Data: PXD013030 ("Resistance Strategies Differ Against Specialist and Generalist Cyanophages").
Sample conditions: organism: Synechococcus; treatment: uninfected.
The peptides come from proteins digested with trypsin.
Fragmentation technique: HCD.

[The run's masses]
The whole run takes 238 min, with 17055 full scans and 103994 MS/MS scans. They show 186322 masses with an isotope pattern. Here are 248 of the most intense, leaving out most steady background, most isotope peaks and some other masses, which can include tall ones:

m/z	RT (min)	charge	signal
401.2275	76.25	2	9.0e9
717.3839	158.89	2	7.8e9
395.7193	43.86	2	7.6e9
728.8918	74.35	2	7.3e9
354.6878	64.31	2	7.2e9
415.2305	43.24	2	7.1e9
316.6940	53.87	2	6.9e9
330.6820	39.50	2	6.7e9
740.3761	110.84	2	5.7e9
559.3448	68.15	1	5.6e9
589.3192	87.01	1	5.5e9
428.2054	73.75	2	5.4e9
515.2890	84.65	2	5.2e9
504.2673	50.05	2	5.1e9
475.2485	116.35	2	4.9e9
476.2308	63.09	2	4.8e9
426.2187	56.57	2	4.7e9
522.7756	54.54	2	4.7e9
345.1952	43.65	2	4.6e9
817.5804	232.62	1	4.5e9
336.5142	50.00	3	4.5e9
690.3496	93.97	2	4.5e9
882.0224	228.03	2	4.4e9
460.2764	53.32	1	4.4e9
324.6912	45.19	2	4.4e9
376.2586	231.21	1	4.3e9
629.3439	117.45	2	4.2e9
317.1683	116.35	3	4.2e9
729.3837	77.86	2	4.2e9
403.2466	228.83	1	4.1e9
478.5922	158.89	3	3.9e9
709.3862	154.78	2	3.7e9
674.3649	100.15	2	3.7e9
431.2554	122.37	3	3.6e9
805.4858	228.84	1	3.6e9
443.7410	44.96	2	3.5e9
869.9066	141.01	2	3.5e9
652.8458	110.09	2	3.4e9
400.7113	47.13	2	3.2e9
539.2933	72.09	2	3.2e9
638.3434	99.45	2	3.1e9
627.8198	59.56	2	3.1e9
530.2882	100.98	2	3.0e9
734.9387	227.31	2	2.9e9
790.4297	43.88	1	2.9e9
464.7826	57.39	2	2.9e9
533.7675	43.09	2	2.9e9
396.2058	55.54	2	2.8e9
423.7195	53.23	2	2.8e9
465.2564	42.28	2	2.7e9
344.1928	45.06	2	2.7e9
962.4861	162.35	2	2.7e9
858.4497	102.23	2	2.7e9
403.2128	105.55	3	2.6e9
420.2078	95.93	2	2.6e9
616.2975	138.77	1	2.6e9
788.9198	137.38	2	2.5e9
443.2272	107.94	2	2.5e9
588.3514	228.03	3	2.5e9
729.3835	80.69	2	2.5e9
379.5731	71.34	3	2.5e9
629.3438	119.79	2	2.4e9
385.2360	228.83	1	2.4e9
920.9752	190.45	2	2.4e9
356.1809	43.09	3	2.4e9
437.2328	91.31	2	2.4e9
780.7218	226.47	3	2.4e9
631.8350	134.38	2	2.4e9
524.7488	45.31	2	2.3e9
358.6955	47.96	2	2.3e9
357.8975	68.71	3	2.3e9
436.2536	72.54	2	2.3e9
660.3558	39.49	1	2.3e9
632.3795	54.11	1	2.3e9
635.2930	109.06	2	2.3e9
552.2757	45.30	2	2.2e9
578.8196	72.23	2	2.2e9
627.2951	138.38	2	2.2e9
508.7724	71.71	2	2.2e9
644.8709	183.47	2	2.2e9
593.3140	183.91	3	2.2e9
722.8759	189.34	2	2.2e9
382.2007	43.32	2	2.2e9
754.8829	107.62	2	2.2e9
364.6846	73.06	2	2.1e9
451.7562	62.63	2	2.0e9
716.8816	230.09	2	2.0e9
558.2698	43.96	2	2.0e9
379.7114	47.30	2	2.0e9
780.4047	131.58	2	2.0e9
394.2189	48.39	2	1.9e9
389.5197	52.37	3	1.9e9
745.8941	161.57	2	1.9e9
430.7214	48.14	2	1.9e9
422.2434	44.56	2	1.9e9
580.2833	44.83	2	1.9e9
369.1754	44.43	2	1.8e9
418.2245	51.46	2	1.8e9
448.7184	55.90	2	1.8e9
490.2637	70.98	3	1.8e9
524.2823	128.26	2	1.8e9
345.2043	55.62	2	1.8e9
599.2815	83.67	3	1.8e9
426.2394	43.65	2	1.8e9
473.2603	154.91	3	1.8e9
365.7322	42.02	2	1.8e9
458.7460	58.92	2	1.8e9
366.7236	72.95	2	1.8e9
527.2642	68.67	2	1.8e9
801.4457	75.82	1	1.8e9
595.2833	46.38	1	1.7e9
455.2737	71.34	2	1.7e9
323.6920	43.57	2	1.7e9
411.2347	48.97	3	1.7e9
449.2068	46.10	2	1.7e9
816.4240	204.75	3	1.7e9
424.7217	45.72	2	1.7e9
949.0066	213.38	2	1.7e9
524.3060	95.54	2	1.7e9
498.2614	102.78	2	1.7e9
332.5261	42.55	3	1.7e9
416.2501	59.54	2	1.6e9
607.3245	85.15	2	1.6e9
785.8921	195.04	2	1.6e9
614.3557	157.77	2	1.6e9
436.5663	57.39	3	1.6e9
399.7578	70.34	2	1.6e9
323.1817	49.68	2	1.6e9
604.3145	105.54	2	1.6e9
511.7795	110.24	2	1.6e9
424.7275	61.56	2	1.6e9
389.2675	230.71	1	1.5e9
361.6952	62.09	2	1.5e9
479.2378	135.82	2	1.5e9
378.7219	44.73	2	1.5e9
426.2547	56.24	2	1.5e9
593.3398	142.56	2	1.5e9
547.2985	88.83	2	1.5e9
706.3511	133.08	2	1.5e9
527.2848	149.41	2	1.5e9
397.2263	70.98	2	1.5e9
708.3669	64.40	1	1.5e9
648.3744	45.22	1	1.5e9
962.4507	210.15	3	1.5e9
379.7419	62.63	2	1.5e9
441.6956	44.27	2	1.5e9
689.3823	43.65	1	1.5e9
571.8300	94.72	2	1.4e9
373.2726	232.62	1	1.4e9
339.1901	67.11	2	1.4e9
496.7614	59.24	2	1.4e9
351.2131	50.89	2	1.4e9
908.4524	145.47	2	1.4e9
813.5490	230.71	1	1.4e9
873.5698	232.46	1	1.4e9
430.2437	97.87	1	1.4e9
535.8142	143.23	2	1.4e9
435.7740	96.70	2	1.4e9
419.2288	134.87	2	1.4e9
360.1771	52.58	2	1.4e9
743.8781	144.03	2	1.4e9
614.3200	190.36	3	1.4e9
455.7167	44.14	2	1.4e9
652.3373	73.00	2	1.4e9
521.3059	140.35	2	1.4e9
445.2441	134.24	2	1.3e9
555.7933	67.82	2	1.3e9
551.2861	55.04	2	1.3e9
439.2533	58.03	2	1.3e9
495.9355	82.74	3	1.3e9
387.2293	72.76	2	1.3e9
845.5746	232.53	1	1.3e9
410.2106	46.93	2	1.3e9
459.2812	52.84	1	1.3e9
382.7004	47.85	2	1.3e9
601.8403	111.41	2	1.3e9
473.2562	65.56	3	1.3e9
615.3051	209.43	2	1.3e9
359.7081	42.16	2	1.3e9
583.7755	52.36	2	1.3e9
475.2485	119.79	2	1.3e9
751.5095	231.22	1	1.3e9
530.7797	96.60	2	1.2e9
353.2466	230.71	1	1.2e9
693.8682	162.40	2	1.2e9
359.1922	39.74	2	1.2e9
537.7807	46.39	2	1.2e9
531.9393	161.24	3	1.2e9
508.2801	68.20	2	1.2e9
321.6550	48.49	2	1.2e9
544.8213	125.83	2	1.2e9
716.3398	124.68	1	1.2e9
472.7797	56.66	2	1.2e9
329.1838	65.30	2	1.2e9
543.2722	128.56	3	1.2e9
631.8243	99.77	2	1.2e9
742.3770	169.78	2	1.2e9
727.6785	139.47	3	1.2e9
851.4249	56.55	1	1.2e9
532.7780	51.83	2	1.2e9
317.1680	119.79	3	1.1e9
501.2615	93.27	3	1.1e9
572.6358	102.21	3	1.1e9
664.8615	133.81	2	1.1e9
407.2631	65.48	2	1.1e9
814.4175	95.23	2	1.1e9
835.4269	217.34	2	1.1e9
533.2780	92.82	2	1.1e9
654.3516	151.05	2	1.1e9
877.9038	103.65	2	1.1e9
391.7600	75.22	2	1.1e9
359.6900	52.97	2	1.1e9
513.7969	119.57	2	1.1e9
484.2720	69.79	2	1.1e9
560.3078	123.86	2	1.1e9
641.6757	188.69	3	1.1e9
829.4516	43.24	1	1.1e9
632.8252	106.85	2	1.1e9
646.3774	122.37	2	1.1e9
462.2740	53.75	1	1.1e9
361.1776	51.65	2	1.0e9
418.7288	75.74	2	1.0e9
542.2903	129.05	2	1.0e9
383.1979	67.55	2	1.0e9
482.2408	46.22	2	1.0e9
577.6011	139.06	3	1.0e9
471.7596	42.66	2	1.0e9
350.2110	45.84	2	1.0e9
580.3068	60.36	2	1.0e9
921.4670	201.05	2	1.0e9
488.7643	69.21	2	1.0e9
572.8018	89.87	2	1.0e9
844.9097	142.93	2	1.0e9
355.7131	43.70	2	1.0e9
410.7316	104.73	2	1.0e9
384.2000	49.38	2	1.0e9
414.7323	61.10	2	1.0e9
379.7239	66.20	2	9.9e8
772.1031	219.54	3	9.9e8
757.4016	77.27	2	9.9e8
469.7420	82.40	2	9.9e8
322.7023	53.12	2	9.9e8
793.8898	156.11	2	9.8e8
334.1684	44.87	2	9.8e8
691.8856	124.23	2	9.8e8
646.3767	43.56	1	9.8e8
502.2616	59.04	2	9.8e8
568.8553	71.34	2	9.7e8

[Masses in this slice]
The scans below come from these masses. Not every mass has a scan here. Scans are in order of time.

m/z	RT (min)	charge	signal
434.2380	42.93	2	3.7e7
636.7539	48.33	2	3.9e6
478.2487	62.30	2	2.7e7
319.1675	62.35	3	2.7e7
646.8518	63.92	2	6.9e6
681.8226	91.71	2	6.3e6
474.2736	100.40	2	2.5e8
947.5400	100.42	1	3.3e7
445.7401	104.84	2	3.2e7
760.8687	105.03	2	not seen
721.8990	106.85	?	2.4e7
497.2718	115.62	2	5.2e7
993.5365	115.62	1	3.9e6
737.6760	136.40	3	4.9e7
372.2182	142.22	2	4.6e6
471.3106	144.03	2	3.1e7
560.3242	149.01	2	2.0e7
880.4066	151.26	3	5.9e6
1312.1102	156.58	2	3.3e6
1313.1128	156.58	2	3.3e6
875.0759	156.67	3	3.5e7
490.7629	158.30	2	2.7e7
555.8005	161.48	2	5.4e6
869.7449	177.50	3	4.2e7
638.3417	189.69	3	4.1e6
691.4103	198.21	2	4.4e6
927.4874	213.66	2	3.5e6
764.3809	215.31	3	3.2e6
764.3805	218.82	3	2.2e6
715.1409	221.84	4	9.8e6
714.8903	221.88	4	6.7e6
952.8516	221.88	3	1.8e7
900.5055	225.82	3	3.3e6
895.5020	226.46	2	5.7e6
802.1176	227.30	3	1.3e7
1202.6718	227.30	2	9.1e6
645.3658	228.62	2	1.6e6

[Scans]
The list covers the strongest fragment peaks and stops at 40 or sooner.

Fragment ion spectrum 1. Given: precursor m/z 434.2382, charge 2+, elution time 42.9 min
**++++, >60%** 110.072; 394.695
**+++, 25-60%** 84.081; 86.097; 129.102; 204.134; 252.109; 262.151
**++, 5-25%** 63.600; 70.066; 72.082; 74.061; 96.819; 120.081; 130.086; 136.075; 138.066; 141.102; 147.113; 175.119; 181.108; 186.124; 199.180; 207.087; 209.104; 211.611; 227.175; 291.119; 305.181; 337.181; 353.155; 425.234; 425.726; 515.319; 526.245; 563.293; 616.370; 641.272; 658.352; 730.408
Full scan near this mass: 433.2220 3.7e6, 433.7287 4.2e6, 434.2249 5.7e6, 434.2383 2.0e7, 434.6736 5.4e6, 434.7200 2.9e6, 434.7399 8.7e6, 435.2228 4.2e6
Ions assigned: 147.113 -> y1 +K, 204.134 -> y2 +G, 305.181 -> y3 +T, 515.319 -> y5 +PL, 616.370 -> y6 +T, 730.408 -> y7 +N, 252.109 -> b2 +HN, 353.155 -> b3 +T, 563.293 -> b5 +PL, 129.102 -> y1-H2O, 130.086 -> y1-NH3, 186.124 -> y2-H2O, 425.234 -> parent-H2O²⁺, 425.726 -> parent-NH3²⁺, 70.066 -> imm(P), 74.061 -> imm(T), 84.081 -> imm(K-NH3), 86.097 -> imm(L/I), 110.072 -> imm(H)
What it could be:
1. HNTPLTGK (prob. 99%)

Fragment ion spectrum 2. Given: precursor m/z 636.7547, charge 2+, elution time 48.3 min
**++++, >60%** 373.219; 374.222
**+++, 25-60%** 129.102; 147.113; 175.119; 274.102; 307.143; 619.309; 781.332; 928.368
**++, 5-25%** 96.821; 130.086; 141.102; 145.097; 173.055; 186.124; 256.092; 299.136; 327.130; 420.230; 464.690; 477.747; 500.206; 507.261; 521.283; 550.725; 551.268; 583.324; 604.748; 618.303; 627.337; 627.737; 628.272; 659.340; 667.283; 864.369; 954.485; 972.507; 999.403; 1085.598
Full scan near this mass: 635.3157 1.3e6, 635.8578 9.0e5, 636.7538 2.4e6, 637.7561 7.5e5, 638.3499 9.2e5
Ions assigned: 147.113 -> y1 +K, 307.143 -> y2 +C(+57.02), 420.230 -> y3 +L, 507.261 -> y4 +S, 667.283 -> y5 +C(+57.02), 781.332 -> y6 +N, 928.368 -> y7 +M(+15.99), 464.690 -> y7²⁺, 999.403 -> y8 +A, 500.206 -> y8²⁺, 550.725 -> y9²⁺ +T, 173.055 -> b2 +GD, 274.102 -> b3 +T, 129.102 -> y1-H2O, 130.086 -> y1-NH3, 864.369 -> y7-CH4SO, 256.092 -> b3-H2O, 327.130 -> b4-H2O
What it could be:
1. GDTAM(+15.99)NC(+57.02)SLC(+57.02)K (prob. 99%)

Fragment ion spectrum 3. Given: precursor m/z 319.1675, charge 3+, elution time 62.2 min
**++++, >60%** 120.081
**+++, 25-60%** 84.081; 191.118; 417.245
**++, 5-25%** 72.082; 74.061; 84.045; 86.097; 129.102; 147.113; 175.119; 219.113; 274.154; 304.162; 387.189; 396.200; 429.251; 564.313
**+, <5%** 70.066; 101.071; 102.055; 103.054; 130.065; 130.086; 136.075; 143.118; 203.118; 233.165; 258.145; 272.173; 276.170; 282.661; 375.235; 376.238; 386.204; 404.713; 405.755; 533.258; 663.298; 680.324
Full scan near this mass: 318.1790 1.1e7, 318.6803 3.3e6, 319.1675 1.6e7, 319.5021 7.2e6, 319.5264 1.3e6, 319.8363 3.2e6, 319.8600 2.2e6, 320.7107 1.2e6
Ions assigned: 147.113 -> y1 +K, 74.061 -> y1²⁺, 533.258 -> y4 +EQE, 680.324 -> y5 +F, 404.713 -> y6²⁺ +K, 276.170 -> b2 +FK, 129.102 -> y1-H2O, 130.086 -> y1-NH3, 258.145 -> y2-H2O, 386.204 -> y3-H2O, 387.189 -> y3-NH3, 663.298 -> y5-NH3, 396.200 -> y6-NH3²⁺, 203.118 -> b3-H2O²⁺, 84.045 -> imm(E-H2O), 84.081 -> imm(K-NH3), 101.071 -> imm(Q), 102.055 -> imm(E), 120.081 -> imm(F)
What it could be:
1. FKFEQEK (prob. 99%)

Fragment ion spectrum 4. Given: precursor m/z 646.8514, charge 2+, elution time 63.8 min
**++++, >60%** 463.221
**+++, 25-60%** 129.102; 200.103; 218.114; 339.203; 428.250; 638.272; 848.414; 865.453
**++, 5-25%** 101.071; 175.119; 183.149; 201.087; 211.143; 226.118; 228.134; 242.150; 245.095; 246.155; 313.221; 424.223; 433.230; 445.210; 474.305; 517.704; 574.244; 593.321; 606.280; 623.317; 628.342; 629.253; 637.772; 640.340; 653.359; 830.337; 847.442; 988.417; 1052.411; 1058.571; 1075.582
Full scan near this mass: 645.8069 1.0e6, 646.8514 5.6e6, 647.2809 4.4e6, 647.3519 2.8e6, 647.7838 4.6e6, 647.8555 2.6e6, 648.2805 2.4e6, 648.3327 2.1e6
Ions assigned: 218.114 -> y2 +QA, 428.250 -> y4 +PL, 653.359 -> y6 +PQ, 200.103 -> b2 +QA, 640.340 -> b6, 865.453 -> b8 +PQ, 433.230 -> b8²⁺, 1075.582 -> b10 +PL, 201.087 -> y2-NH3, 623.317 -> b6-NH3, 847.442 -> b8-H2O, 424.223 -> b8-H2O²⁺, 1058.571 -> b10-NH3, 593.321 -> b11-H2O²⁺, 101.071 -> a1, 183.149 -> int PL-CO, 211.143 -> int PL, 226.118 -> int QP, 242.150 -> int LQ, 339.203 -> int QPL
What it could be:
1. QAKPSQPQPLQA (prob. 90%)

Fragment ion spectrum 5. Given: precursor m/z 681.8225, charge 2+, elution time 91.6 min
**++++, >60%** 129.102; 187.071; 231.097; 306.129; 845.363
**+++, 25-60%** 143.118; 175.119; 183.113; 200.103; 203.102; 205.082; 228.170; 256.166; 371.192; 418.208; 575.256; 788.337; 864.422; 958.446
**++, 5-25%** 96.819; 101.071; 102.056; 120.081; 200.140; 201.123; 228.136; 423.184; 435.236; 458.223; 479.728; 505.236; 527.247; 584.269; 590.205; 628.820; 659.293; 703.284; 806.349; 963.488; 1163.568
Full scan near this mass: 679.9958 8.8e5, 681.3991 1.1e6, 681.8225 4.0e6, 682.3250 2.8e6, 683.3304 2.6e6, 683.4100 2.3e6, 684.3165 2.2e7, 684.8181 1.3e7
Ions assigned: 205.082 -> y2 +EG, 306.129 -> y3 +T, 256.166 -> b2 +(+57.02)-VV, 371.192 -> b3 +D, 458.223 -> b4 +S, 659.293 -> b7 +SGG, 788.337 -> b8 +E, 845.363 -> b9 +G, 958.446 -> b10 +I, 187.071 -> y2-H2O, 527.247 -> b5-H2O, 584.269 -> b6-H2O, 129.102 -> a1, 228.170 -> a2, 183.113 -> int VT-H2O, 201.123 -> int VT, 203.102 -> int TE-CO, 231.097 -> int TE, 102.056 -> imm(E)
What it could be:
1. (+57.02)-VVDSSGGEGIVTEG (prob. 65%)

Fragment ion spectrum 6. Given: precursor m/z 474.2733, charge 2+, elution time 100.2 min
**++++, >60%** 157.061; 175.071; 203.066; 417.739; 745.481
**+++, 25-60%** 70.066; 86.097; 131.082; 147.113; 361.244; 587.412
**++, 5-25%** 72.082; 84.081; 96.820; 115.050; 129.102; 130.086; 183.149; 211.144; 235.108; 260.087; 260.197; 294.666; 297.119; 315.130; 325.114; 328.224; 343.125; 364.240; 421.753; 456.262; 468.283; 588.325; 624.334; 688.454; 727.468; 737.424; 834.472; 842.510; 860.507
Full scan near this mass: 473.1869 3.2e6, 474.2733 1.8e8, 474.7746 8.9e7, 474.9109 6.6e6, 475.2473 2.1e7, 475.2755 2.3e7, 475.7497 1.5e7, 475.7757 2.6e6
Ions assigned: 147.113 -> y1 +K, 260.197 -> y2 +I, 361.244 -> y3 +T, 587.412 -> y5 +IL, 688.454 -> y6 +T, 745.481 -> y7 +G, 860.507 -> y8 +D, 203.066 -> b2 +SD, 260.087 -> b3 +G, 129.102 -> y1-H2O, 130.086 -> y1-NH3, 727.468 -> y7-H2O, 364.240 -> y7-H2O²⁺, 421.753 -> y8-H2O²⁺, 343.125 -> b4-H2O, 175.071 -> a2, 328.224 -> int TIL, 84.081 -> imm(K-NH3), 86.097 -> imm(L/I)
What it could be:
1. SDGTILTIK (prob. 99%)

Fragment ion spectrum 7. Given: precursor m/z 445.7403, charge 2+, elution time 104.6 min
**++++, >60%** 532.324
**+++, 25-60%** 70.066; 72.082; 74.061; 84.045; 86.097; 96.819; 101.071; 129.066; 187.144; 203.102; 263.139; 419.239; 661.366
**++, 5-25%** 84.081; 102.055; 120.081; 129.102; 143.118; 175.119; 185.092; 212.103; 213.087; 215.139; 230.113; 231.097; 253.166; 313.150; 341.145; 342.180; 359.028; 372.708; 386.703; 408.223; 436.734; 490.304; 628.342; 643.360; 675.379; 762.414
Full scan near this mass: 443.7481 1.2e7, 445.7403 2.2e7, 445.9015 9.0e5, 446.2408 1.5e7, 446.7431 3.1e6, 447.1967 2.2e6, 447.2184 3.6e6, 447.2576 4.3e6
Ions assigned: 263.139 -> y2 +PF, 419.239 -> y3 +R, 532.324 -> y4 +L, 661.366 -> y5 +E, 762.414 -> y6 +T, 129.066 -> b2 +GA, 230.113 -> b3 +T, 628.342 -> b6 +ELR, 643.360 -> y5-H2O, 372.708 -> y6-H2O²⁺, 408.223 -> y7-H2O²⁺, 212.103 -> b3-H2O, 341.145 -> b4-H2O, 101.071 -> a2, 436.734 -> parent-H2O²⁺, 203.102 -> int TE-CO, 213.087 -> int TE-H2O, 231.097 -> int TE, 70.066 -> imm(P), 74.061 -> imm(T), 84.045 -> imm(E-H2O), 86.097 -> imm(L/I), 102.055 -> imm(E), 120.081 -> imm(F)
What it could be:
1. GATELRPF (prob. 99%)

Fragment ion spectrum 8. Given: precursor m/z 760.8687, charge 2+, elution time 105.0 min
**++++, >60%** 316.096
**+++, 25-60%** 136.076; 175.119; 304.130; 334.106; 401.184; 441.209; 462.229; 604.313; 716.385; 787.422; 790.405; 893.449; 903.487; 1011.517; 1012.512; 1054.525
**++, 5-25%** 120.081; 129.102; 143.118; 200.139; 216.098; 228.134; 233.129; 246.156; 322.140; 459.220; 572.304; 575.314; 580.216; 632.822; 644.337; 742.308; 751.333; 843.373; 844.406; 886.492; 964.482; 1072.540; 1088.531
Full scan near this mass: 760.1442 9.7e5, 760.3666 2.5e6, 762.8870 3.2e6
Ions assigned: none made
What it could be: no reliable match

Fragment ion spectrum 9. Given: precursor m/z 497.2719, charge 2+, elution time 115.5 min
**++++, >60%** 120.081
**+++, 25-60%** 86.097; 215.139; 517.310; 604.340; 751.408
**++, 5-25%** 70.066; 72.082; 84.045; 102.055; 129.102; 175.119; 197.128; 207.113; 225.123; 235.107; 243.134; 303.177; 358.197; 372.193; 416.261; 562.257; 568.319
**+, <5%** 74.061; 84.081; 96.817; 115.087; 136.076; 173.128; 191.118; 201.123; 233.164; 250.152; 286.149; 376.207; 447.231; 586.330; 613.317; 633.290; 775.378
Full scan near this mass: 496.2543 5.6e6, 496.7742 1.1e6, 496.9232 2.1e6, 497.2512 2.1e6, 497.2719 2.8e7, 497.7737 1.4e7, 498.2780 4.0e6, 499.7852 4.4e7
Ions assigned: 175.119 -> y1 +R, 303.177 -> y2 +Q, 416.261 -> y3 +L, 517.310 -> y4 +T, 604.340 -> y5 +S, 751.408 -> y6 +F, 376.207 -> y6²⁺, 243.134 -> b2 +EL, 286.149 -> y2-NH3, 250.152 -> y4-H2O²⁺, 586.330 -> y5-H2O, 225.123 -> b2-H2O, 372.193 -> b3-H2O, 102.055 -> a1, 215.139 -> a2, 207.113 -> int FS-CO, 235.107 -> int FS, 74.061 -> imm(T), 84.045 -> imm(E-H2O), 86.097 -> imm(L/I), 120.081 -> imm(F)
What it could be:
1. ELFSTLQR (prob. 99%)

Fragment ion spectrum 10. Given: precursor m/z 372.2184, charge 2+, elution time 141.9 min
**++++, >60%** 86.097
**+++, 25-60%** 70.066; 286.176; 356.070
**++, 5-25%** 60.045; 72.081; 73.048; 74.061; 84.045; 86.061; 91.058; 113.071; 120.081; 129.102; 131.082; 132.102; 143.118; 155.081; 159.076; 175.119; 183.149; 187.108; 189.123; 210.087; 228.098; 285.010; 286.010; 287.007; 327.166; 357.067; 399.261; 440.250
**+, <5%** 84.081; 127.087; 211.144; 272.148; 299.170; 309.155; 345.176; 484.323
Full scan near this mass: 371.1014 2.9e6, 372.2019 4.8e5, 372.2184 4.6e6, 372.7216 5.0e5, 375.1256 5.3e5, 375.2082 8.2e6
Ions assigned: 132.102 -> y1 +I, 189.123 -> y2 +G, 286.176 -> y3 +P, 399.261 -> y4 +L, 159.076 -> b2 +GT, 345.176 -> b4 +SV, 228.098 -> b3-H2O, 327.166 -> b4-H2O, 440.250 -> b5-H2O, 131.082 -> a2, 127.087 -> int PG-CO, 155.081 -> int PG, 183.149 -> int LP-CO, 187.108 -> int SV, 211.144 -> int LP, 60.045 -> imm(S), 70.066 -> imm(P), 72.081 -> imm(V), 74.061 -> imm(T), 86.097 -> imm(L/I)
What it could be:
1. GTSVLPGI (prob. 98%)

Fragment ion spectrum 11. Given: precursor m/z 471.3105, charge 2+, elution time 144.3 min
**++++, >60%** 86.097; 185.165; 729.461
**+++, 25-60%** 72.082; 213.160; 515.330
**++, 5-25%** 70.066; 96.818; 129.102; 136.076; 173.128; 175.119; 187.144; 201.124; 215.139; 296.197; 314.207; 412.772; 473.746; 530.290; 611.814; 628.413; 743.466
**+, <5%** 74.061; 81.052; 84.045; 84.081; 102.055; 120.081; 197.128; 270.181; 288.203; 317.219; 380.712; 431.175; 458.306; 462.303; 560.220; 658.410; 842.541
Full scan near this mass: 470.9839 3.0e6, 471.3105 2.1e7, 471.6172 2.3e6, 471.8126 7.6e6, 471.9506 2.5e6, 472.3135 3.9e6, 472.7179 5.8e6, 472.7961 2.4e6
Ions assigned: 175.119 -> y1 +R, 288.203 -> y2 +I, 458.306 -> y4 +AV, 515.330 -> y5 +G, 628.413 -> y6 +L, 729.461 -> y7 +T, 842.541 -> y8 +I, 213.160 -> b2 +VI, 314.207 -> b3 +T, 412.772 -> y8-H2O²⁺, 296.197 -> b3-H2O, 185.165 -> a2, 462.303 -> parent-H2O²⁺, 187.144 -> int IT-CO, 197.128 -> int IT-H2O, 215.139 -> int IT, 72.082 -> imm(V), 74.061 -> imm(T), 86.097 -> imm(L/I)
What it could be:
1. VITLGAVIR (prob. 99%)

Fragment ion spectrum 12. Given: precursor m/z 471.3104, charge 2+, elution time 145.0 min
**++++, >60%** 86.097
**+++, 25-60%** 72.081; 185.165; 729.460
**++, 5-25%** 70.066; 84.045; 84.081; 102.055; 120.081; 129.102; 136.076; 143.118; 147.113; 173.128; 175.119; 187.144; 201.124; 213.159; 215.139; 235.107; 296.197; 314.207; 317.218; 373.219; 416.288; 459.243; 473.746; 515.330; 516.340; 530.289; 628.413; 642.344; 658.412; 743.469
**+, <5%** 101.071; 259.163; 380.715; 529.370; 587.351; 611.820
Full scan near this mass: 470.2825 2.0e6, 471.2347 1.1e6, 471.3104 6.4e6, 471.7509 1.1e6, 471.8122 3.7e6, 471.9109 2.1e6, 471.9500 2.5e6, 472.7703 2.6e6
The same precursor as scan 11. Shared peaks include that scan's b2, b3, y1, y5, y6 and y7.
Ions assigned: 175.119 -> y1 +R, 515.330 -> y5, 628.413 -> y6 +L, 729.460 -> y7 +T, 213.159 -> b2 +VI, 314.207 -> b3 +T, 296.197 -> b3-H2O, 185.165 -> a2, 187.144 -> int IT-CO, 215.139 -> int IT, 72.081 -> imm(V), 86.097 -> imm(L/I)
What it could be:
1. VITLGAVIR (prob. 98%)

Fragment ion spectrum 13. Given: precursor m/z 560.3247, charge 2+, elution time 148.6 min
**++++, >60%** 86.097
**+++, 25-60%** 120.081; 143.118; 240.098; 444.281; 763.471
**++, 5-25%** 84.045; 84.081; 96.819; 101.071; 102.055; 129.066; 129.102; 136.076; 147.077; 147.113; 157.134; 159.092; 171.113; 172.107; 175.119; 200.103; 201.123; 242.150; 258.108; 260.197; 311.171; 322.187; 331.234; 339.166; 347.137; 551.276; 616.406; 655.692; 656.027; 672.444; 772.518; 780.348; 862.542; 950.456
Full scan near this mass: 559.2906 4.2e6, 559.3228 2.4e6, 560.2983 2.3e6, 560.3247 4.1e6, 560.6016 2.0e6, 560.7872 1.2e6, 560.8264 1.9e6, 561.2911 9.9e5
Ions assigned: 147.113 -> y1 +K, 260.197 -> y2 +L, 331.234 -> y3 +A, 616.406 -> y6 +SVV, 763.471 -> y7 +F, 862.542 -> y8 +V, 258.108 -> b2 +EQ, 129.102 -> y1-H2O, 240.098 -> b2-H2O, 339.166 -> b3-H2O, 102.055 -> a1, 143.118 -> int VA-CO, 171.113 -> int VA, 84.045 -> imm(E-H2O), 84.081 -> imm(K-NH3), 86.097 -> imm(L/I), 101.071 -> imm(Q), 120.081 -> imm(F)
What it could be:
1. EQVFSVVALK (prob. 99%)

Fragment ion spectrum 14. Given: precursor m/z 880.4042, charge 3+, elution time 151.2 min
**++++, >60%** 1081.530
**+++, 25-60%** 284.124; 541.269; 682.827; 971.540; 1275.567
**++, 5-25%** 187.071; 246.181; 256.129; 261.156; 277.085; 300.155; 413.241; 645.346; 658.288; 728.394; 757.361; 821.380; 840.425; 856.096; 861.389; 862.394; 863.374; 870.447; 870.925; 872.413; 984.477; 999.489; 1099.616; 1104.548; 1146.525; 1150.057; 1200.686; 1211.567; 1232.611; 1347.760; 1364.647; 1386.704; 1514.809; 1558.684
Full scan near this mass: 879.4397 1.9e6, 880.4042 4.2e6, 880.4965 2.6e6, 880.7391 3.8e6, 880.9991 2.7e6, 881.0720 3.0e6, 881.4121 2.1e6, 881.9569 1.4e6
Ions assigned: 261.156 -> y2 +NK, 840.425 -> y7, 984.477 -> y9 +GS, 1081.530 -> y10 +P, 541.269 -> y10²⁺, 1364.647 -> y13 +PGE, 682.827 -> y13²⁺, 658.288 -> b6, 757.361 -> b7 +V, 870.447 -> b8 +I, 999.489 -> b9 +E, 1146.525 -> b10 +M(+15.99), 1275.567 -> b11 +E, 1558.684 -> b14 +PGE, 1211.567 -> b11-CH4SO, 187.071 -> int GE, 277.085 -> int EM(+15.99), 284.124 -> int EPG
What it could be:
1. GQYGH(+15.99)VVIEM(+15.99)EPGEPGSGFEFVNK (prob. 35%)

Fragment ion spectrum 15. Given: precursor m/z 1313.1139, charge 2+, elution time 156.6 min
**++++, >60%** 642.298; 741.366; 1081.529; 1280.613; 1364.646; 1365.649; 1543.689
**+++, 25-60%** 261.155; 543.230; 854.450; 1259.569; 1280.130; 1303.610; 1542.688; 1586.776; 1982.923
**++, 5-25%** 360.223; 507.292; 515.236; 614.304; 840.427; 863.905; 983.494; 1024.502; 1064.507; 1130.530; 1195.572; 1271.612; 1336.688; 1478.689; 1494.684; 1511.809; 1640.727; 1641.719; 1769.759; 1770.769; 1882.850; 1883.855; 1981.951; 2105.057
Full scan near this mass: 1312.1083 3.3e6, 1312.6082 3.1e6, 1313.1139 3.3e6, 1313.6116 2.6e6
Ions assigned: 261.155 -> y2 +NK, 360.223 -> y3 +V, 507.292 -> y4 +F, 840.427 -> y7 +GFE, 1081.529 -> y10 +PGS, 1364.646 -> y13 +PGE, 1640.727 -> y15 +M(+15.99)E, 1769.759 -> y16 +E, 1882.850 -> y17 +I, 543.230 -> b5, 642.298 -> b6 +V, 741.366 -> b7 +V, 854.450 -> b8 +I, 983.494 -> b9 +E, 1130.530 -> b10 +M(+15.99), 1259.569 -> b11 +E, 1542.688 -> b14 +PGE, 1064.507 -> y10-NH3, 1195.572 -> b11-CH4SO, 1478.689 -> b14-CH4SO, 515.236 -> a5, 614.304 -> a6, 1365.649 -> y13+i, 1543.689 -> b14+i, 1641.719 -> y15+i, 1770.769 -> y16+i, 1883.855 -> y17+i
What it could be:
1. GQYGHVVIEM(+15.99)EPGEPGSGFEFVNK with an M+2 precursor (prob. 99%)

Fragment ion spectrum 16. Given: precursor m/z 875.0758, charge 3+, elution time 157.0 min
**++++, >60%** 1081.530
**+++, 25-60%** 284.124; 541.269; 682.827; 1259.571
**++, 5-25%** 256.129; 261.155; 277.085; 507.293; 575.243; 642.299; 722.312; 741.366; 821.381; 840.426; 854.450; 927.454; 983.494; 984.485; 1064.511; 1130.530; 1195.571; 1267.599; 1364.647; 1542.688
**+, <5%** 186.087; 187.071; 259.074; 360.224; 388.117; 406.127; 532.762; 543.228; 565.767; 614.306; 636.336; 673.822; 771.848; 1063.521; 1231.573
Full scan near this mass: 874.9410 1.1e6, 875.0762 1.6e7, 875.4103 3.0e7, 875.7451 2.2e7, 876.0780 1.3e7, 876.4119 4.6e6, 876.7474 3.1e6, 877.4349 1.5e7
Ions assigned: 261.155 -> y2 +NK, 360.224 -> y3 +V, 507.293 -> y4 +F, 636.336 -> y5 +E, 840.426 -> y7 +GF, 927.454 -> y8 +S, 984.485 -> y9 +G, 1081.530 -> y10 +P, 541.269 -> y10²⁺, 1267.599 -> y12 +GE, 1364.647 -> y13 +P, 682.827 -> y13²⁺, 186.087 -> b2 +GQ, 543.228 -> b5 +YGH, 642.299 -> b6 +V, 741.366 -> b7 +V, 854.450 -> b8 +I, 983.494 -> b9 +E, 1130.530 -> b10 +M(+15.99), 565.767 -> b10²⁺, 1259.571 -> b11 +E, 1542.688 -> b14 +PGE, 771.848 -> b14²⁺, 1063.521 -> y10-H2O, 1064.511 -> y10-NH3, 673.822 -> y13-H2O²⁺, 1195.571 -> b11-CH4SO, 614.306 -> a6, 1231.573 -> a11, 187.071 -> int GE, 259.074 -> int EM(+15.99)-H2O, 277.085 -> int EM(+15.99), 284.124 -> int EPG, 388.117 -> int EM(+15.99)E-H2O, 406.127 -> int EM(+15.99)E, 575.243 -> int PGSGFE
What it could be:
1. GQYGHVVIEM(+15.99)EPGEPGSGFEFVNK (prob. 99%)

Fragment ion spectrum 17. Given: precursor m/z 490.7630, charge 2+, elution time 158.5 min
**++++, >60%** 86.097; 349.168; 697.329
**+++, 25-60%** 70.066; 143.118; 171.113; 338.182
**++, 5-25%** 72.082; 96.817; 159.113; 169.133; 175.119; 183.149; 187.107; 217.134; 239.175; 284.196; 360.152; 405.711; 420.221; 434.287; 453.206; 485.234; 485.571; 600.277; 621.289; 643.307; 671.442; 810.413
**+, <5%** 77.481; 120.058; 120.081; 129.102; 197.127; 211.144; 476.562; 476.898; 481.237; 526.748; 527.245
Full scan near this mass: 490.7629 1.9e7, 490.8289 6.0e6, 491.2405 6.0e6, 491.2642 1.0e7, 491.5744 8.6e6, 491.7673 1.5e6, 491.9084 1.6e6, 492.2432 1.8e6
Ions assigned: 175.119 -> y1 +R, 338.182 -> y2 +Y, 453.206 -> y3 +D, 600.277 -> y4 +F, 697.329 -> y5 +P, 349.168 -> y5²⁺, 810.413 -> y6 +L, 405.711 -> y6²⁺, 171.113 -> b2 +GI, 284.196 -> b3 +L, 143.118 -> a2, 183.149 -> int LP-CO, 211.144 -> int LP, 360.152 -> int PFD, 70.066 -> imm(P), 86.097 -> imm(L/I), 120.081 -> imm(F)
What it could be:
1. GILPFDYR (prob. 99%)

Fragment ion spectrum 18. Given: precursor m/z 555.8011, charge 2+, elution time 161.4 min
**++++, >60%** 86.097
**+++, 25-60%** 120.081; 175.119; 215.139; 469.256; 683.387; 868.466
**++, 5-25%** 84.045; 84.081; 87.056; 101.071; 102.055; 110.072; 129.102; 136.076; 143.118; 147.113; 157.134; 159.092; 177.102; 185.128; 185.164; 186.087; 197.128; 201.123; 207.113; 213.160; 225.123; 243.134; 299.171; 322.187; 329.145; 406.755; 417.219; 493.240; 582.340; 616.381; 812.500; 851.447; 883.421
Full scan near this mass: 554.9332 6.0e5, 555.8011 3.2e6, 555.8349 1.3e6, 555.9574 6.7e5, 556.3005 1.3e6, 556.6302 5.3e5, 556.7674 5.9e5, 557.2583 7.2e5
Ions assigned: 175.119 -> y1 +R, 322.187 -> y2 +F, 469.256 -> y3 +F, 582.340 -> y4 +L, 683.387 -> y5 +T, 868.466 -> y7 +GQ, 243.134 -> b2 +EL, 851.447 -> y7-NH3, 225.123 -> b2-H2O, 102.055 -> a1, 215.139 -> a2, 186.087 -> int GQ, 299.171 -> int LGQ, 84.045 -> imm(E-H2O), 86.097 -> imm(L/I), 101.071 -> imm(Q), 120.081 -> imm(F)
What it could be:
1. ELGQTLFFR (prob. 99%)

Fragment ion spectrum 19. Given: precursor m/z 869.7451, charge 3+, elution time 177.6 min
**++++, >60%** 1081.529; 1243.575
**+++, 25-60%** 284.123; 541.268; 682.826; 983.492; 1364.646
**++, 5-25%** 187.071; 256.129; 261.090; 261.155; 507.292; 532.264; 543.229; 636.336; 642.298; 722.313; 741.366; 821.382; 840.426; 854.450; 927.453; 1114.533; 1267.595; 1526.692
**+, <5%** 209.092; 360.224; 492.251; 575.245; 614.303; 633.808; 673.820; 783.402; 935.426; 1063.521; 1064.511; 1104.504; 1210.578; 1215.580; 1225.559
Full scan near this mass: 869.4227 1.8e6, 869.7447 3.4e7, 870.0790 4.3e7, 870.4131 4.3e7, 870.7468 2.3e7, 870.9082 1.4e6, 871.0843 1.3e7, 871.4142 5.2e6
Against scan 16, this peptide measures about 15.99 Da lighter. Recurring here: that scan's y5, y7, y8, y10, y10²⁺, y12, y13 and y13²⁺. Moved by the same mass: scan 16's b10 to 1114.533, b11 to 1243.575, b14 to 1526.692.
Ions assigned: 261.155 -> y2 +NK, 360.224 -> y3 +V, 507.292 -> y4 +F, 636.336 -> y5 +E, 783.402 -> y6 +F, 840.426 -> y7 +G, 927.453 -> y8 +S, 1081.529 -> y10 +PG, 541.268 -> y10²⁺, 1210.578 -> y11 +E, 1267.595 -> y12 +G, 1364.646 -> y13 +P, 682.826 -> y13²⁺, 543.229 -> b5, 642.298 -> b6 +V, 741.366 -> b7 +V, 854.450 -> b8 +I, 983.492 -> b9 +E, 492.251 -> b9²⁺, 1114.533 -> b10 +M, 1243.575 -> b11 +E, 1526.692 -> b14 +PGE, 1063.521 -> y10-H2O, 1064.511 -> y10-NH3, 532.264 -> y10-H2O²⁺, 673.820 -> y13-H2O²⁺, 1225.559 -> b11-H2O, 614.303 -> a6, 1215.580 -> a11, 187.071 -> int GE, 261.090 -> int EM, 284.123 -> int EPG, 575.245 -> int PGSGFE
What it could be:
1. GQYGHVVIEMEPGEPGSGFEFVNK (prob. 99%)

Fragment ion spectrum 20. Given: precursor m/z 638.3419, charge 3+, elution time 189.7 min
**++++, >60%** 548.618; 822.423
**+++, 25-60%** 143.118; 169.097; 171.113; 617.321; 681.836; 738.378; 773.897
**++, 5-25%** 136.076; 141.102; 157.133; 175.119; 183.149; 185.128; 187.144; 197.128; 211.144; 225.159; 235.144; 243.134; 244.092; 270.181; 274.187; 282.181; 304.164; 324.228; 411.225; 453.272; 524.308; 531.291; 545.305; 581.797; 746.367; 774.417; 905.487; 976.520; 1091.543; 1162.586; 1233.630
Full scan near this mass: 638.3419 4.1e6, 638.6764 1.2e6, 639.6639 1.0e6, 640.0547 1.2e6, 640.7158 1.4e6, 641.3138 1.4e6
Ions assigned: 175.119 -> y1 +R, 274.187 -> y2 +V, 545.305 -> y5 +AAE, 905.487 -> y8 +MTK, 976.520 -> y9 +A, 1091.543 -> y10 +D, 1162.586 -> y11 +A, 581.797 -> y11²⁺, 1233.630 -> y12 +A, 617.321 -> y12²⁺, 681.836 -> y13²⁺ +E, 738.378 -> y14²⁺ +I, 773.897 -> y15²⁺ +A, 822.423 -> y16²⁺ +P, 548.618 -> y16³⁺, 171.113 -> b2 +GL, 270.181 -> b3 +V, 143.118 -> a2, 141.102 -> int PA-CO, 157.133 -> int AI-CO, 169.097 -> int PA, 185.128 -> int AI, 197.128 -> int VP, 243.134 -> int IE, 282.181 -> int PAI, 411.225 -> int PAIE
What it could be:
1. GLVPAIEAADAMTKAAEVR (prob. 99%)

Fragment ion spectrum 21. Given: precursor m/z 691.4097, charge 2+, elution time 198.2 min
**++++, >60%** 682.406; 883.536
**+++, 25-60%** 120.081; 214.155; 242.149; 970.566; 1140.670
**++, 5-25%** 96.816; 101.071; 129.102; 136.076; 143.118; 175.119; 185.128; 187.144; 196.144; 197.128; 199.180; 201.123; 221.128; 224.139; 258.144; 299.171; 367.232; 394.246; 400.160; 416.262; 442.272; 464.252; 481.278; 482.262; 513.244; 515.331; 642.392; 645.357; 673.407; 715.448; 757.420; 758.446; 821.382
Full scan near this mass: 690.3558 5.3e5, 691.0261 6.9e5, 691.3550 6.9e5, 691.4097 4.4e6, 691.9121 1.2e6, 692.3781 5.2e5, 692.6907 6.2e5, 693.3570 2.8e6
Ions assigned: 175.119 -> y1 +R, 416.262 -> y4 +AGL, 515.331 -> y5 +V, 715.448 -> y7 +SI, 883.536 -> y9 +PA, 442.272 -> y9²⁺, 970.566 -> y10 +S, 1140.670 -> y12 +GL, 242.149 -> b2 +QI, 299.171 -> b3 +G, 224.139 -> b2-H2O, 394.246 -> b4-H2O, 481.278 -> b5-H2O, 482.262 -> b5-NH3, 101.071 -> a1, 214.155 -> a2, 682.406 -> parent-H2O²⁺, 201.123 -> int LS, 258.144 -> int GLS
What it could be:
1. QIGLSPASIVAGLR (prob. 99%)

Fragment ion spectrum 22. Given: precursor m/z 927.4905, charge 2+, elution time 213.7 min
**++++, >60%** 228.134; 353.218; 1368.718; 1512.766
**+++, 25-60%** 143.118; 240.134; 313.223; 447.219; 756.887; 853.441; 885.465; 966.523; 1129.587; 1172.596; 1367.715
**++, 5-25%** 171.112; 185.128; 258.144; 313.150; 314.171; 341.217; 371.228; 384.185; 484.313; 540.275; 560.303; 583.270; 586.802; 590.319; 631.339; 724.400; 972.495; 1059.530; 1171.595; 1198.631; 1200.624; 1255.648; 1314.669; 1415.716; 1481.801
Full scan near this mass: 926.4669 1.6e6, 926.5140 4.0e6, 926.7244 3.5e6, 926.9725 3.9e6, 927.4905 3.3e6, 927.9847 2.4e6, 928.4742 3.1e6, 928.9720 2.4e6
Ions assigned: none made
What it could be: no reliable match

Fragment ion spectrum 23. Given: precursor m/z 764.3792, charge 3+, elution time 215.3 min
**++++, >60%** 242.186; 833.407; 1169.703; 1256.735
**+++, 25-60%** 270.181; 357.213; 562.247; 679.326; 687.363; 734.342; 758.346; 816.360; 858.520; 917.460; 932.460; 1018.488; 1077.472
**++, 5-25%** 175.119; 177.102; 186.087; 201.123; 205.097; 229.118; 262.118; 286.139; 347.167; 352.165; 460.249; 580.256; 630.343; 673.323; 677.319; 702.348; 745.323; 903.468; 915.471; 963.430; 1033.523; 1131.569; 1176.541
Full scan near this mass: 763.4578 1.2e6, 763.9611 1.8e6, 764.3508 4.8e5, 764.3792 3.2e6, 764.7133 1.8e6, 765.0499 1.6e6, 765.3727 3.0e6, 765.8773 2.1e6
Ions assigned: 175.119 -> y1 +R, 347.167 -> y3 +GD, 460.249 -> y4 +L, 702.348 -> y6 +NQ, 1018.488 -> y9 +TTN, 1131.569 -> y10 +L, 205.097 -> b2 +GF, 262.118 -> b3 +G, 177.102 -> a2
What it could be:
1. GFGASDAVGAVVELTTNNQLGDR (prob. 90%)

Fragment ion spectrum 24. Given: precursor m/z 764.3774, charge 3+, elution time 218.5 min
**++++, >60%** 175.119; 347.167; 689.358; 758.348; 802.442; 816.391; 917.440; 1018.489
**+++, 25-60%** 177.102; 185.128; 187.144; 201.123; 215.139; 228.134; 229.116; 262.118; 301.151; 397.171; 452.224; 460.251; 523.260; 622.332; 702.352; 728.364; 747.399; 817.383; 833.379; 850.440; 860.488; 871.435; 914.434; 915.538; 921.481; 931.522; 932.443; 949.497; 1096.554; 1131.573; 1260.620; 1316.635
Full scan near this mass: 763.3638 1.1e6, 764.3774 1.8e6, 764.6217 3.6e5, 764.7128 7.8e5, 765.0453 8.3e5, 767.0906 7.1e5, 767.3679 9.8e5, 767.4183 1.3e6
The same precursor as scan 23, but 3 min later. The peaks in common include scan 23's b3, y1, y3, y4, y6, y9 and y10.
Ions assigned: 175.119 -> y1 +R, 347.167 -> y3 +GD, 460.251 -> y4 +L, 702.352 -> y6 +NQ, 816.391 -> y7 +N, 917.440 -> y8 +T, 1018.489 -> y9 +T, 1131.573 -> y10 +L, 1260.620 -> y11 +E, 262.118 -> b3 +GFG, 833.379 -> b10, 932.443 -> b11 +V, 914.434 -> b11-H2O, 177.102 -> a2, 187.144 -> int LT-CO, 201.123 -> int VE-CO, 215.139 -> int LT, 228.134 -> int AVG, 229.116 -> int VE
What it could be:
1. GFGASDAVGAVVELTTNNQLGDR (prob. 99%)

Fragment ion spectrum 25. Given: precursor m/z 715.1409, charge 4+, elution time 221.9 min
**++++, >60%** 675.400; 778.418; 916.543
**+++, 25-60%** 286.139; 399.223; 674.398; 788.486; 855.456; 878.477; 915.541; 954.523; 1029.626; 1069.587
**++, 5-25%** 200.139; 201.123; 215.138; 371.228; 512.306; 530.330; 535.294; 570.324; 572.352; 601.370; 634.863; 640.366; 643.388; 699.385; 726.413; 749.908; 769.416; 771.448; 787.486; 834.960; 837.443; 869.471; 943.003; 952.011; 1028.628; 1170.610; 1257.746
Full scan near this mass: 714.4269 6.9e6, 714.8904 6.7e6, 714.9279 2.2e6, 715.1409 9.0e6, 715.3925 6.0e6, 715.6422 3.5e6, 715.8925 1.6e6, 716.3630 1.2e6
Ions assigned: 530.330 -> y6, 601.370 -> y7 +A, 1069.587 -> y11, 535.294 -> y11²⁺, 634.863 -> y13²⁺ +AK, 699.385 -> y14²⁺ +E, 749.908 -> y15²⁺ +T, 778.418 -> y16²⁺ +G, 834.960 -> y17²⁺ +L, 878.477 -> y18²⁺ +S, 952.011 -> y19²⁺ +F, 215.138 -> b2 +TL, 570.324 -> b6, 726.413 -> b8 +GV, 855.456 -> b9 +E, 954.523 -> b10 +V, 943.003 -> b19²⁺, 200.139 -> y2-H2O, 201.123 -> y2-NH3, 371.228 -> y4-NH3, 769.416 -> y16-H2O²⁺, 869.471 -> y18-H2O²⁺, 837.443 -> b9-H2O, 1170.610 -> b12-H2O, 286.139 -> int GVE, 399.223 -> int IGVE
What it could be:
1. TLGGQIGVEVFSLGTEAKPEEIAAAGLAK with an M+1 precursor (prob. 99%)

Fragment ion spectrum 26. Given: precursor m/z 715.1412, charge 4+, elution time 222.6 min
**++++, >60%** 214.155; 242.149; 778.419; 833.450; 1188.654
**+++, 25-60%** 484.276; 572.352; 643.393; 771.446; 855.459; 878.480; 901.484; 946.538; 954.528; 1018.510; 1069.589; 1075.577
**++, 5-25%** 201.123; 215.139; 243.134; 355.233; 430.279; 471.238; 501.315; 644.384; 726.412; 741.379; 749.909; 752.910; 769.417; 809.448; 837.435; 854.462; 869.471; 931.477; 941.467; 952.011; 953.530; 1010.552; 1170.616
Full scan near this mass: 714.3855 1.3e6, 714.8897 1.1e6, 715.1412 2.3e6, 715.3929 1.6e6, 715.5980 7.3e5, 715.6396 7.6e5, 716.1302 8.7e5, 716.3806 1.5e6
Ions assigned: 1069.589 -> y11, 749.909 -> y15²⁺, 778.419 -> y16²⁺ +G, 878.480 -> y18²⁺ +SL, 952.011 -> y19²⁺ +F, 215.139 -> b2 +TL, 726.412 -> b8, 855.459 -> b9 +E, 954.528 -> b10 +V, 201.123 -> y2-NH3, 769.417 -> y16-H2O²⁺, 869.471 -> y18-H2O²⁺, 1170.616 -> b12-H2O, 242.149 -> int AGL
What it could be:
1. TLGGQIGVEVFSLGTEAKPEEIAAAGLAK with an M+1 precursor (prob. 90%)

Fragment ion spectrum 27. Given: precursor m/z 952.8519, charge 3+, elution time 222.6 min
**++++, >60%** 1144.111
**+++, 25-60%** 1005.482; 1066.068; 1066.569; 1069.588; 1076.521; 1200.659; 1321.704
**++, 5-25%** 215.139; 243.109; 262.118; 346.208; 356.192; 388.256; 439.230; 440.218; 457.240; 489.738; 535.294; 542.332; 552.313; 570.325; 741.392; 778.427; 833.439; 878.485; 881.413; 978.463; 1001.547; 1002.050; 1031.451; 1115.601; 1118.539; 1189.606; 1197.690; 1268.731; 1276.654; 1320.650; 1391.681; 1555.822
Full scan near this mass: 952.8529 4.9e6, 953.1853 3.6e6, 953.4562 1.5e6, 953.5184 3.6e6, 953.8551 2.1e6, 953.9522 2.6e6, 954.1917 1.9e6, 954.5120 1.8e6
Ions assigned: 388.256 -> y4, 1069.588 -> y11, 535.294 -> y11²⁺, 1197.690 -> y12 +K, 1268.731 -> y13 +A, 1555.822 -> y16 +GTE, 778.427 -> y16²⁺, 878.485 -> y18²⁺ +SL, 1001.547 -> y20²⁺ +VF, 1066.068 -> y21²⁺ +E, 1115.601 -> y22²⁺ +V, 1144.111 -> y23²⁺ +G, 1200.659 -> y24²⁺ +I, 1321.704 -> y27²⁺ +GGQ, 215.139 -> b2 +TL, 457.240 -> b5 +GGQ, 570.325 -> b6 +I, 741.392 -> y15-NH3²⁺, 439.230 -> b5-H2O, 440.218 -> b5-NH3, 552.313 -> b6-H2O, 542.332 -> a6, 243.109 -> int GGQ, 356.192 -> int LGGQ, 1002.050 -> y20²⁺+i, 1066.569 -> y21²⁺+i
What it could be:
1. TLGGQIGVEVFSLGTEAKPEEIAAAGLAK (prob. 90%)

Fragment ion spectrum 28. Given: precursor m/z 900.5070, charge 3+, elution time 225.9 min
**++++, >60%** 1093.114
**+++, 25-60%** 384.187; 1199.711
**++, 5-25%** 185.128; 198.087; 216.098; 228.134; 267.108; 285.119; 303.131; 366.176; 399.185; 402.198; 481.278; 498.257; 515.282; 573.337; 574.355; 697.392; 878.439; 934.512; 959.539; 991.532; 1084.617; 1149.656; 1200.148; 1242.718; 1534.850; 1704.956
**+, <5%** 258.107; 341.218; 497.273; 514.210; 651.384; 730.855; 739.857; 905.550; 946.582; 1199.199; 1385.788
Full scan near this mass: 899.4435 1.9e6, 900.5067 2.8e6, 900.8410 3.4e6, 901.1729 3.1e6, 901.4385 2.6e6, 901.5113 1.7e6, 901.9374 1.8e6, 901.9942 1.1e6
Ions assigned: 574.355 -> y6, 905.550 -> y9 +FAL, 1534.850 -> y15, 1704.956 -> y17 +GI, 959.539 -> y19²⁺ +NV, 1093.114 -> y22²⁺ +PGI, 1149.656 -> y23²⁺ +L, 1199.199 -> y24²⁺ +V, 1242.718 -> y25²⁺ +S, 216.098 -> b2 +(+57.02)-GT, 303.131 -> b3 +S, 402.198 -> b4 +V, 515.282 -> b5 +L, 1084.617 -> y22-NH3²⁺, 198.087 -> b2-H2O, 285.119 -> b3-H2O, 384.187 -> b4-H2O, 497.273 -> b5-H2O, 185.128 -> int AL, 228.134 -> int IN, 481.278 -> int PGINV
What it could be:
1. (+57.02)-GTSVLPGINVGIGKDDTLFALTAGVVK (prob. 25%)

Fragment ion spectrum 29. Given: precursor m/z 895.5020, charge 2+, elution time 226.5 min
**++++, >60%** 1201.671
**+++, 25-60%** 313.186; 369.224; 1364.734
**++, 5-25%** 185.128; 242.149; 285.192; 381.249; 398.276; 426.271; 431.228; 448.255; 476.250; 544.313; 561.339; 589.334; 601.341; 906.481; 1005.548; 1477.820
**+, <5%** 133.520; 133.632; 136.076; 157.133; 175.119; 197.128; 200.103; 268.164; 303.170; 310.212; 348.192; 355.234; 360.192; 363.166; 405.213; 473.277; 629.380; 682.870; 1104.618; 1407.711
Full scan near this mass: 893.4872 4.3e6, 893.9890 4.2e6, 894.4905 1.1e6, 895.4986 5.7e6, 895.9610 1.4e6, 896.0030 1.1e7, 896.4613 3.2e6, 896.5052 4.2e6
Ions assigned: 175.119 -> y1 +R, 369.224 -> y3 +PP, 629.380 -> y5 +FI, 906.481 -> y7 +NY, 1005.548 -> y8 +V, 1104.618 -> y9 +V, 1201.671 -> y10 +P, 601.341 -> y10²⁺, 1364.734 -> y11 +Y, 682.870 -> y11²⁺, 1477.820 -> y12 +L, 185.128 -> b2 +AL, 242.149 -> b3 +G, 313.186 -> b4 +A, 426.271 -> b5 +L, 589.334 -> b6 +Y, 157.133 -> a2, 285.192 -> a4, 398.276 -> a5, 561.339 -> a6, 197.128 -> int PV, 348.192 -> int ALY, 355.234 -> int LGAL, 360.192 -> int YPV, 405.213 -> int GALY, 473.277 -> int LYPV, 476.250 -> int VVNY, 136.076 -> imm(Y)
What it could be:
1. ALGALYPVVNYFIPPR (prob. 99%)

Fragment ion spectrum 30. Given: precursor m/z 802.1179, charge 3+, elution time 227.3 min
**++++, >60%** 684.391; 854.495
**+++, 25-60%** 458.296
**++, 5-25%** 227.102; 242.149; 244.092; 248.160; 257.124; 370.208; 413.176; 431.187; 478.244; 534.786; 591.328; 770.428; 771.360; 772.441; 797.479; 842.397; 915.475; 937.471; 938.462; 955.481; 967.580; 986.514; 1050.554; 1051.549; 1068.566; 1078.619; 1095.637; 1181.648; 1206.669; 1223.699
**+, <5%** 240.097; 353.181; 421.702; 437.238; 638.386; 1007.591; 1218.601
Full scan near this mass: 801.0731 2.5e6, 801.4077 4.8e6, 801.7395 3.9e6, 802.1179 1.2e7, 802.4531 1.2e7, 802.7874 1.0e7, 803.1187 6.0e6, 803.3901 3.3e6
Ions assigned: 248.160 -> y2 +TK, 458.296 -> y4 +PL, 684.391 -> y6 +PE, 797.479 -> y7 +I, 854.495 -> y8 +G, 967.580 -> y9 +L, 1095.637 -> y10 +Q, 1223.699 -> y11 +Q, 431.187 -> b5, 771.360 -> b9, 842.397 -> b10 +A, 955.481 -> b11 +L, 1068.566 -> b12 +L, 1181.648 -> b13 +L, 1078.619 -> y10-NH3, 1206.669 -> y11-NH3, 413.176 -> b5-H2O, 937.471 -> b11-H2O, 938.462 -> b11-NH3, 1050.554 -> b12-H2O, 227.102 -> int PE, 242.149 -> int LQ, 257.124 -> int QQ, 370.208 -> int LQQ, 437.238 -> int IPEP, 1051.549 -> b12-H2O+i
What it could be:
1. ASANSPTAAALLLQQLGIPEPLTK (prob. 99%)

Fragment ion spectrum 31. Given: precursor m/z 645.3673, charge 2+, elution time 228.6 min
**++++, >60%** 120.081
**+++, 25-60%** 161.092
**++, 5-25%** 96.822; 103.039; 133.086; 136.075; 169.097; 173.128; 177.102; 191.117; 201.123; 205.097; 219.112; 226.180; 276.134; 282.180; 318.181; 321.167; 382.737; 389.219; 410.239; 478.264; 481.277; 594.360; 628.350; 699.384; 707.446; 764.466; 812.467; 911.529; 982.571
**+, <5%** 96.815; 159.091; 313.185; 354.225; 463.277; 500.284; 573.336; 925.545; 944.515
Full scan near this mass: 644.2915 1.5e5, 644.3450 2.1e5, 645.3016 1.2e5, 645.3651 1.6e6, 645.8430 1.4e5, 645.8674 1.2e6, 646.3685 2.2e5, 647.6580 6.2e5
Ions assigned: 161.092 -> y2 +AA, 478.264 -> y5 +LGF, 219.112 -> b2 +FA, 500.284 -> b5 +PAL, 628.350 -> b6 +Q, 699.384 -> b7 +A, 812.467 -> b8 +L, 925.545 -> b9 +L, 982.571 -> b10 +G, 191.117 -> a2, 169.097 -> int AP, 177.102 -> int GF-CO, 205.097 -> int GF, 276.134 -> int GFA, 282.180 -> int PAL, 313.185 -> int ALQ, 318.181 -> int LGF, 389.219 -> int LGFA, 410.239 -> int PALQ, 481.277 -> int PALQA, 594.360 -> int PALQAL, 120.081 -> imm(F)
What it could be:
1. FAPALQALLGFAA (prob. 99%)

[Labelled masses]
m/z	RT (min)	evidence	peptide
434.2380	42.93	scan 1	HNTPLTGK
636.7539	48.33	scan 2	GDTAM(+15.99)NC(+57.02)SLC(+57.02)K
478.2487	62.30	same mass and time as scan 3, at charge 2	FKFEQEK
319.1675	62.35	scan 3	FKFEQEK
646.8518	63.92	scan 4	QAKPSQPQPLQA
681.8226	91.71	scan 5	(+57.02)-VVDSSGGEGIVTEG (uncertain)
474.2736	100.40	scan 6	SDGTILTIK
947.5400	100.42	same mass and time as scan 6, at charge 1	SDGTILTIK
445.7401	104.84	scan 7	GATELRPF
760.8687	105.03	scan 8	not assigned
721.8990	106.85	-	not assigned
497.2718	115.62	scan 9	ELFSTLQR
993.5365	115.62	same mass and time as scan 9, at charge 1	ELFSTLQR
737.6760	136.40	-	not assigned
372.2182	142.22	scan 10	GTSVLPGI
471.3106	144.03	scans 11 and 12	VITLGAVIR
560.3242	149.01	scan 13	EQVFSVVALK
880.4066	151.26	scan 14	GQYGH(+15.99)VVIEM(+15.99)EPGEPGSGFEFVNK (only a guess)
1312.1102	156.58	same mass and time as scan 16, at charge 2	GQYGHVVIEM(+15.99)EPGEPGSGFEFVNK
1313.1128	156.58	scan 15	GQYGHVVIEM(+15.99)EPGEPGSGFEFVNK with an M+2 precursor
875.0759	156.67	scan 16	GQYGHVVIEM(+15.99)EPGEPGSGFEFVNK
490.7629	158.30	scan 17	GILPFDYR
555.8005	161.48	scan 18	ELGQTLFFR
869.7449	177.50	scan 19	GQYGHVVIEMEPGEPGSGFEFVNK
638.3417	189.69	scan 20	GLVPAIEAADAMTKAAEVR
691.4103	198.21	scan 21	QIGLSPASIVAGLR
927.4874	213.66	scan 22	not assigned
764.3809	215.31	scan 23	GFGASDAVGAVVELTTNNQLGDR
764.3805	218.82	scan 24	GFGASDAVGAVVELTTNNQLGDR
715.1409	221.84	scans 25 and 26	TLGGQIGVEVFSLGTEAKPEEIAAAGLAK with an M+1 precursor
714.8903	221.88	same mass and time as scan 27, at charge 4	TLGGQIGVEVFSLGTEAKPEEIAAAGLAK
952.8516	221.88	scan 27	TLGGQIGVEVFSLGTEAKPEEIAAAGLAK
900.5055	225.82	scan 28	(+57.02)-GTSVLPGINVGIGKDDTLFALTAGVVK (only a guess)
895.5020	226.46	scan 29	ALGALYPVVNYFIPPR
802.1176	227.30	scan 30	ASANSPTAAALLLQQLGIPEPLTK
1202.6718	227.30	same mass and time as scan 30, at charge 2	ASANSPTAAALLLQQLGIPEPLTK
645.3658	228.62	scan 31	FAPALQALLGFAA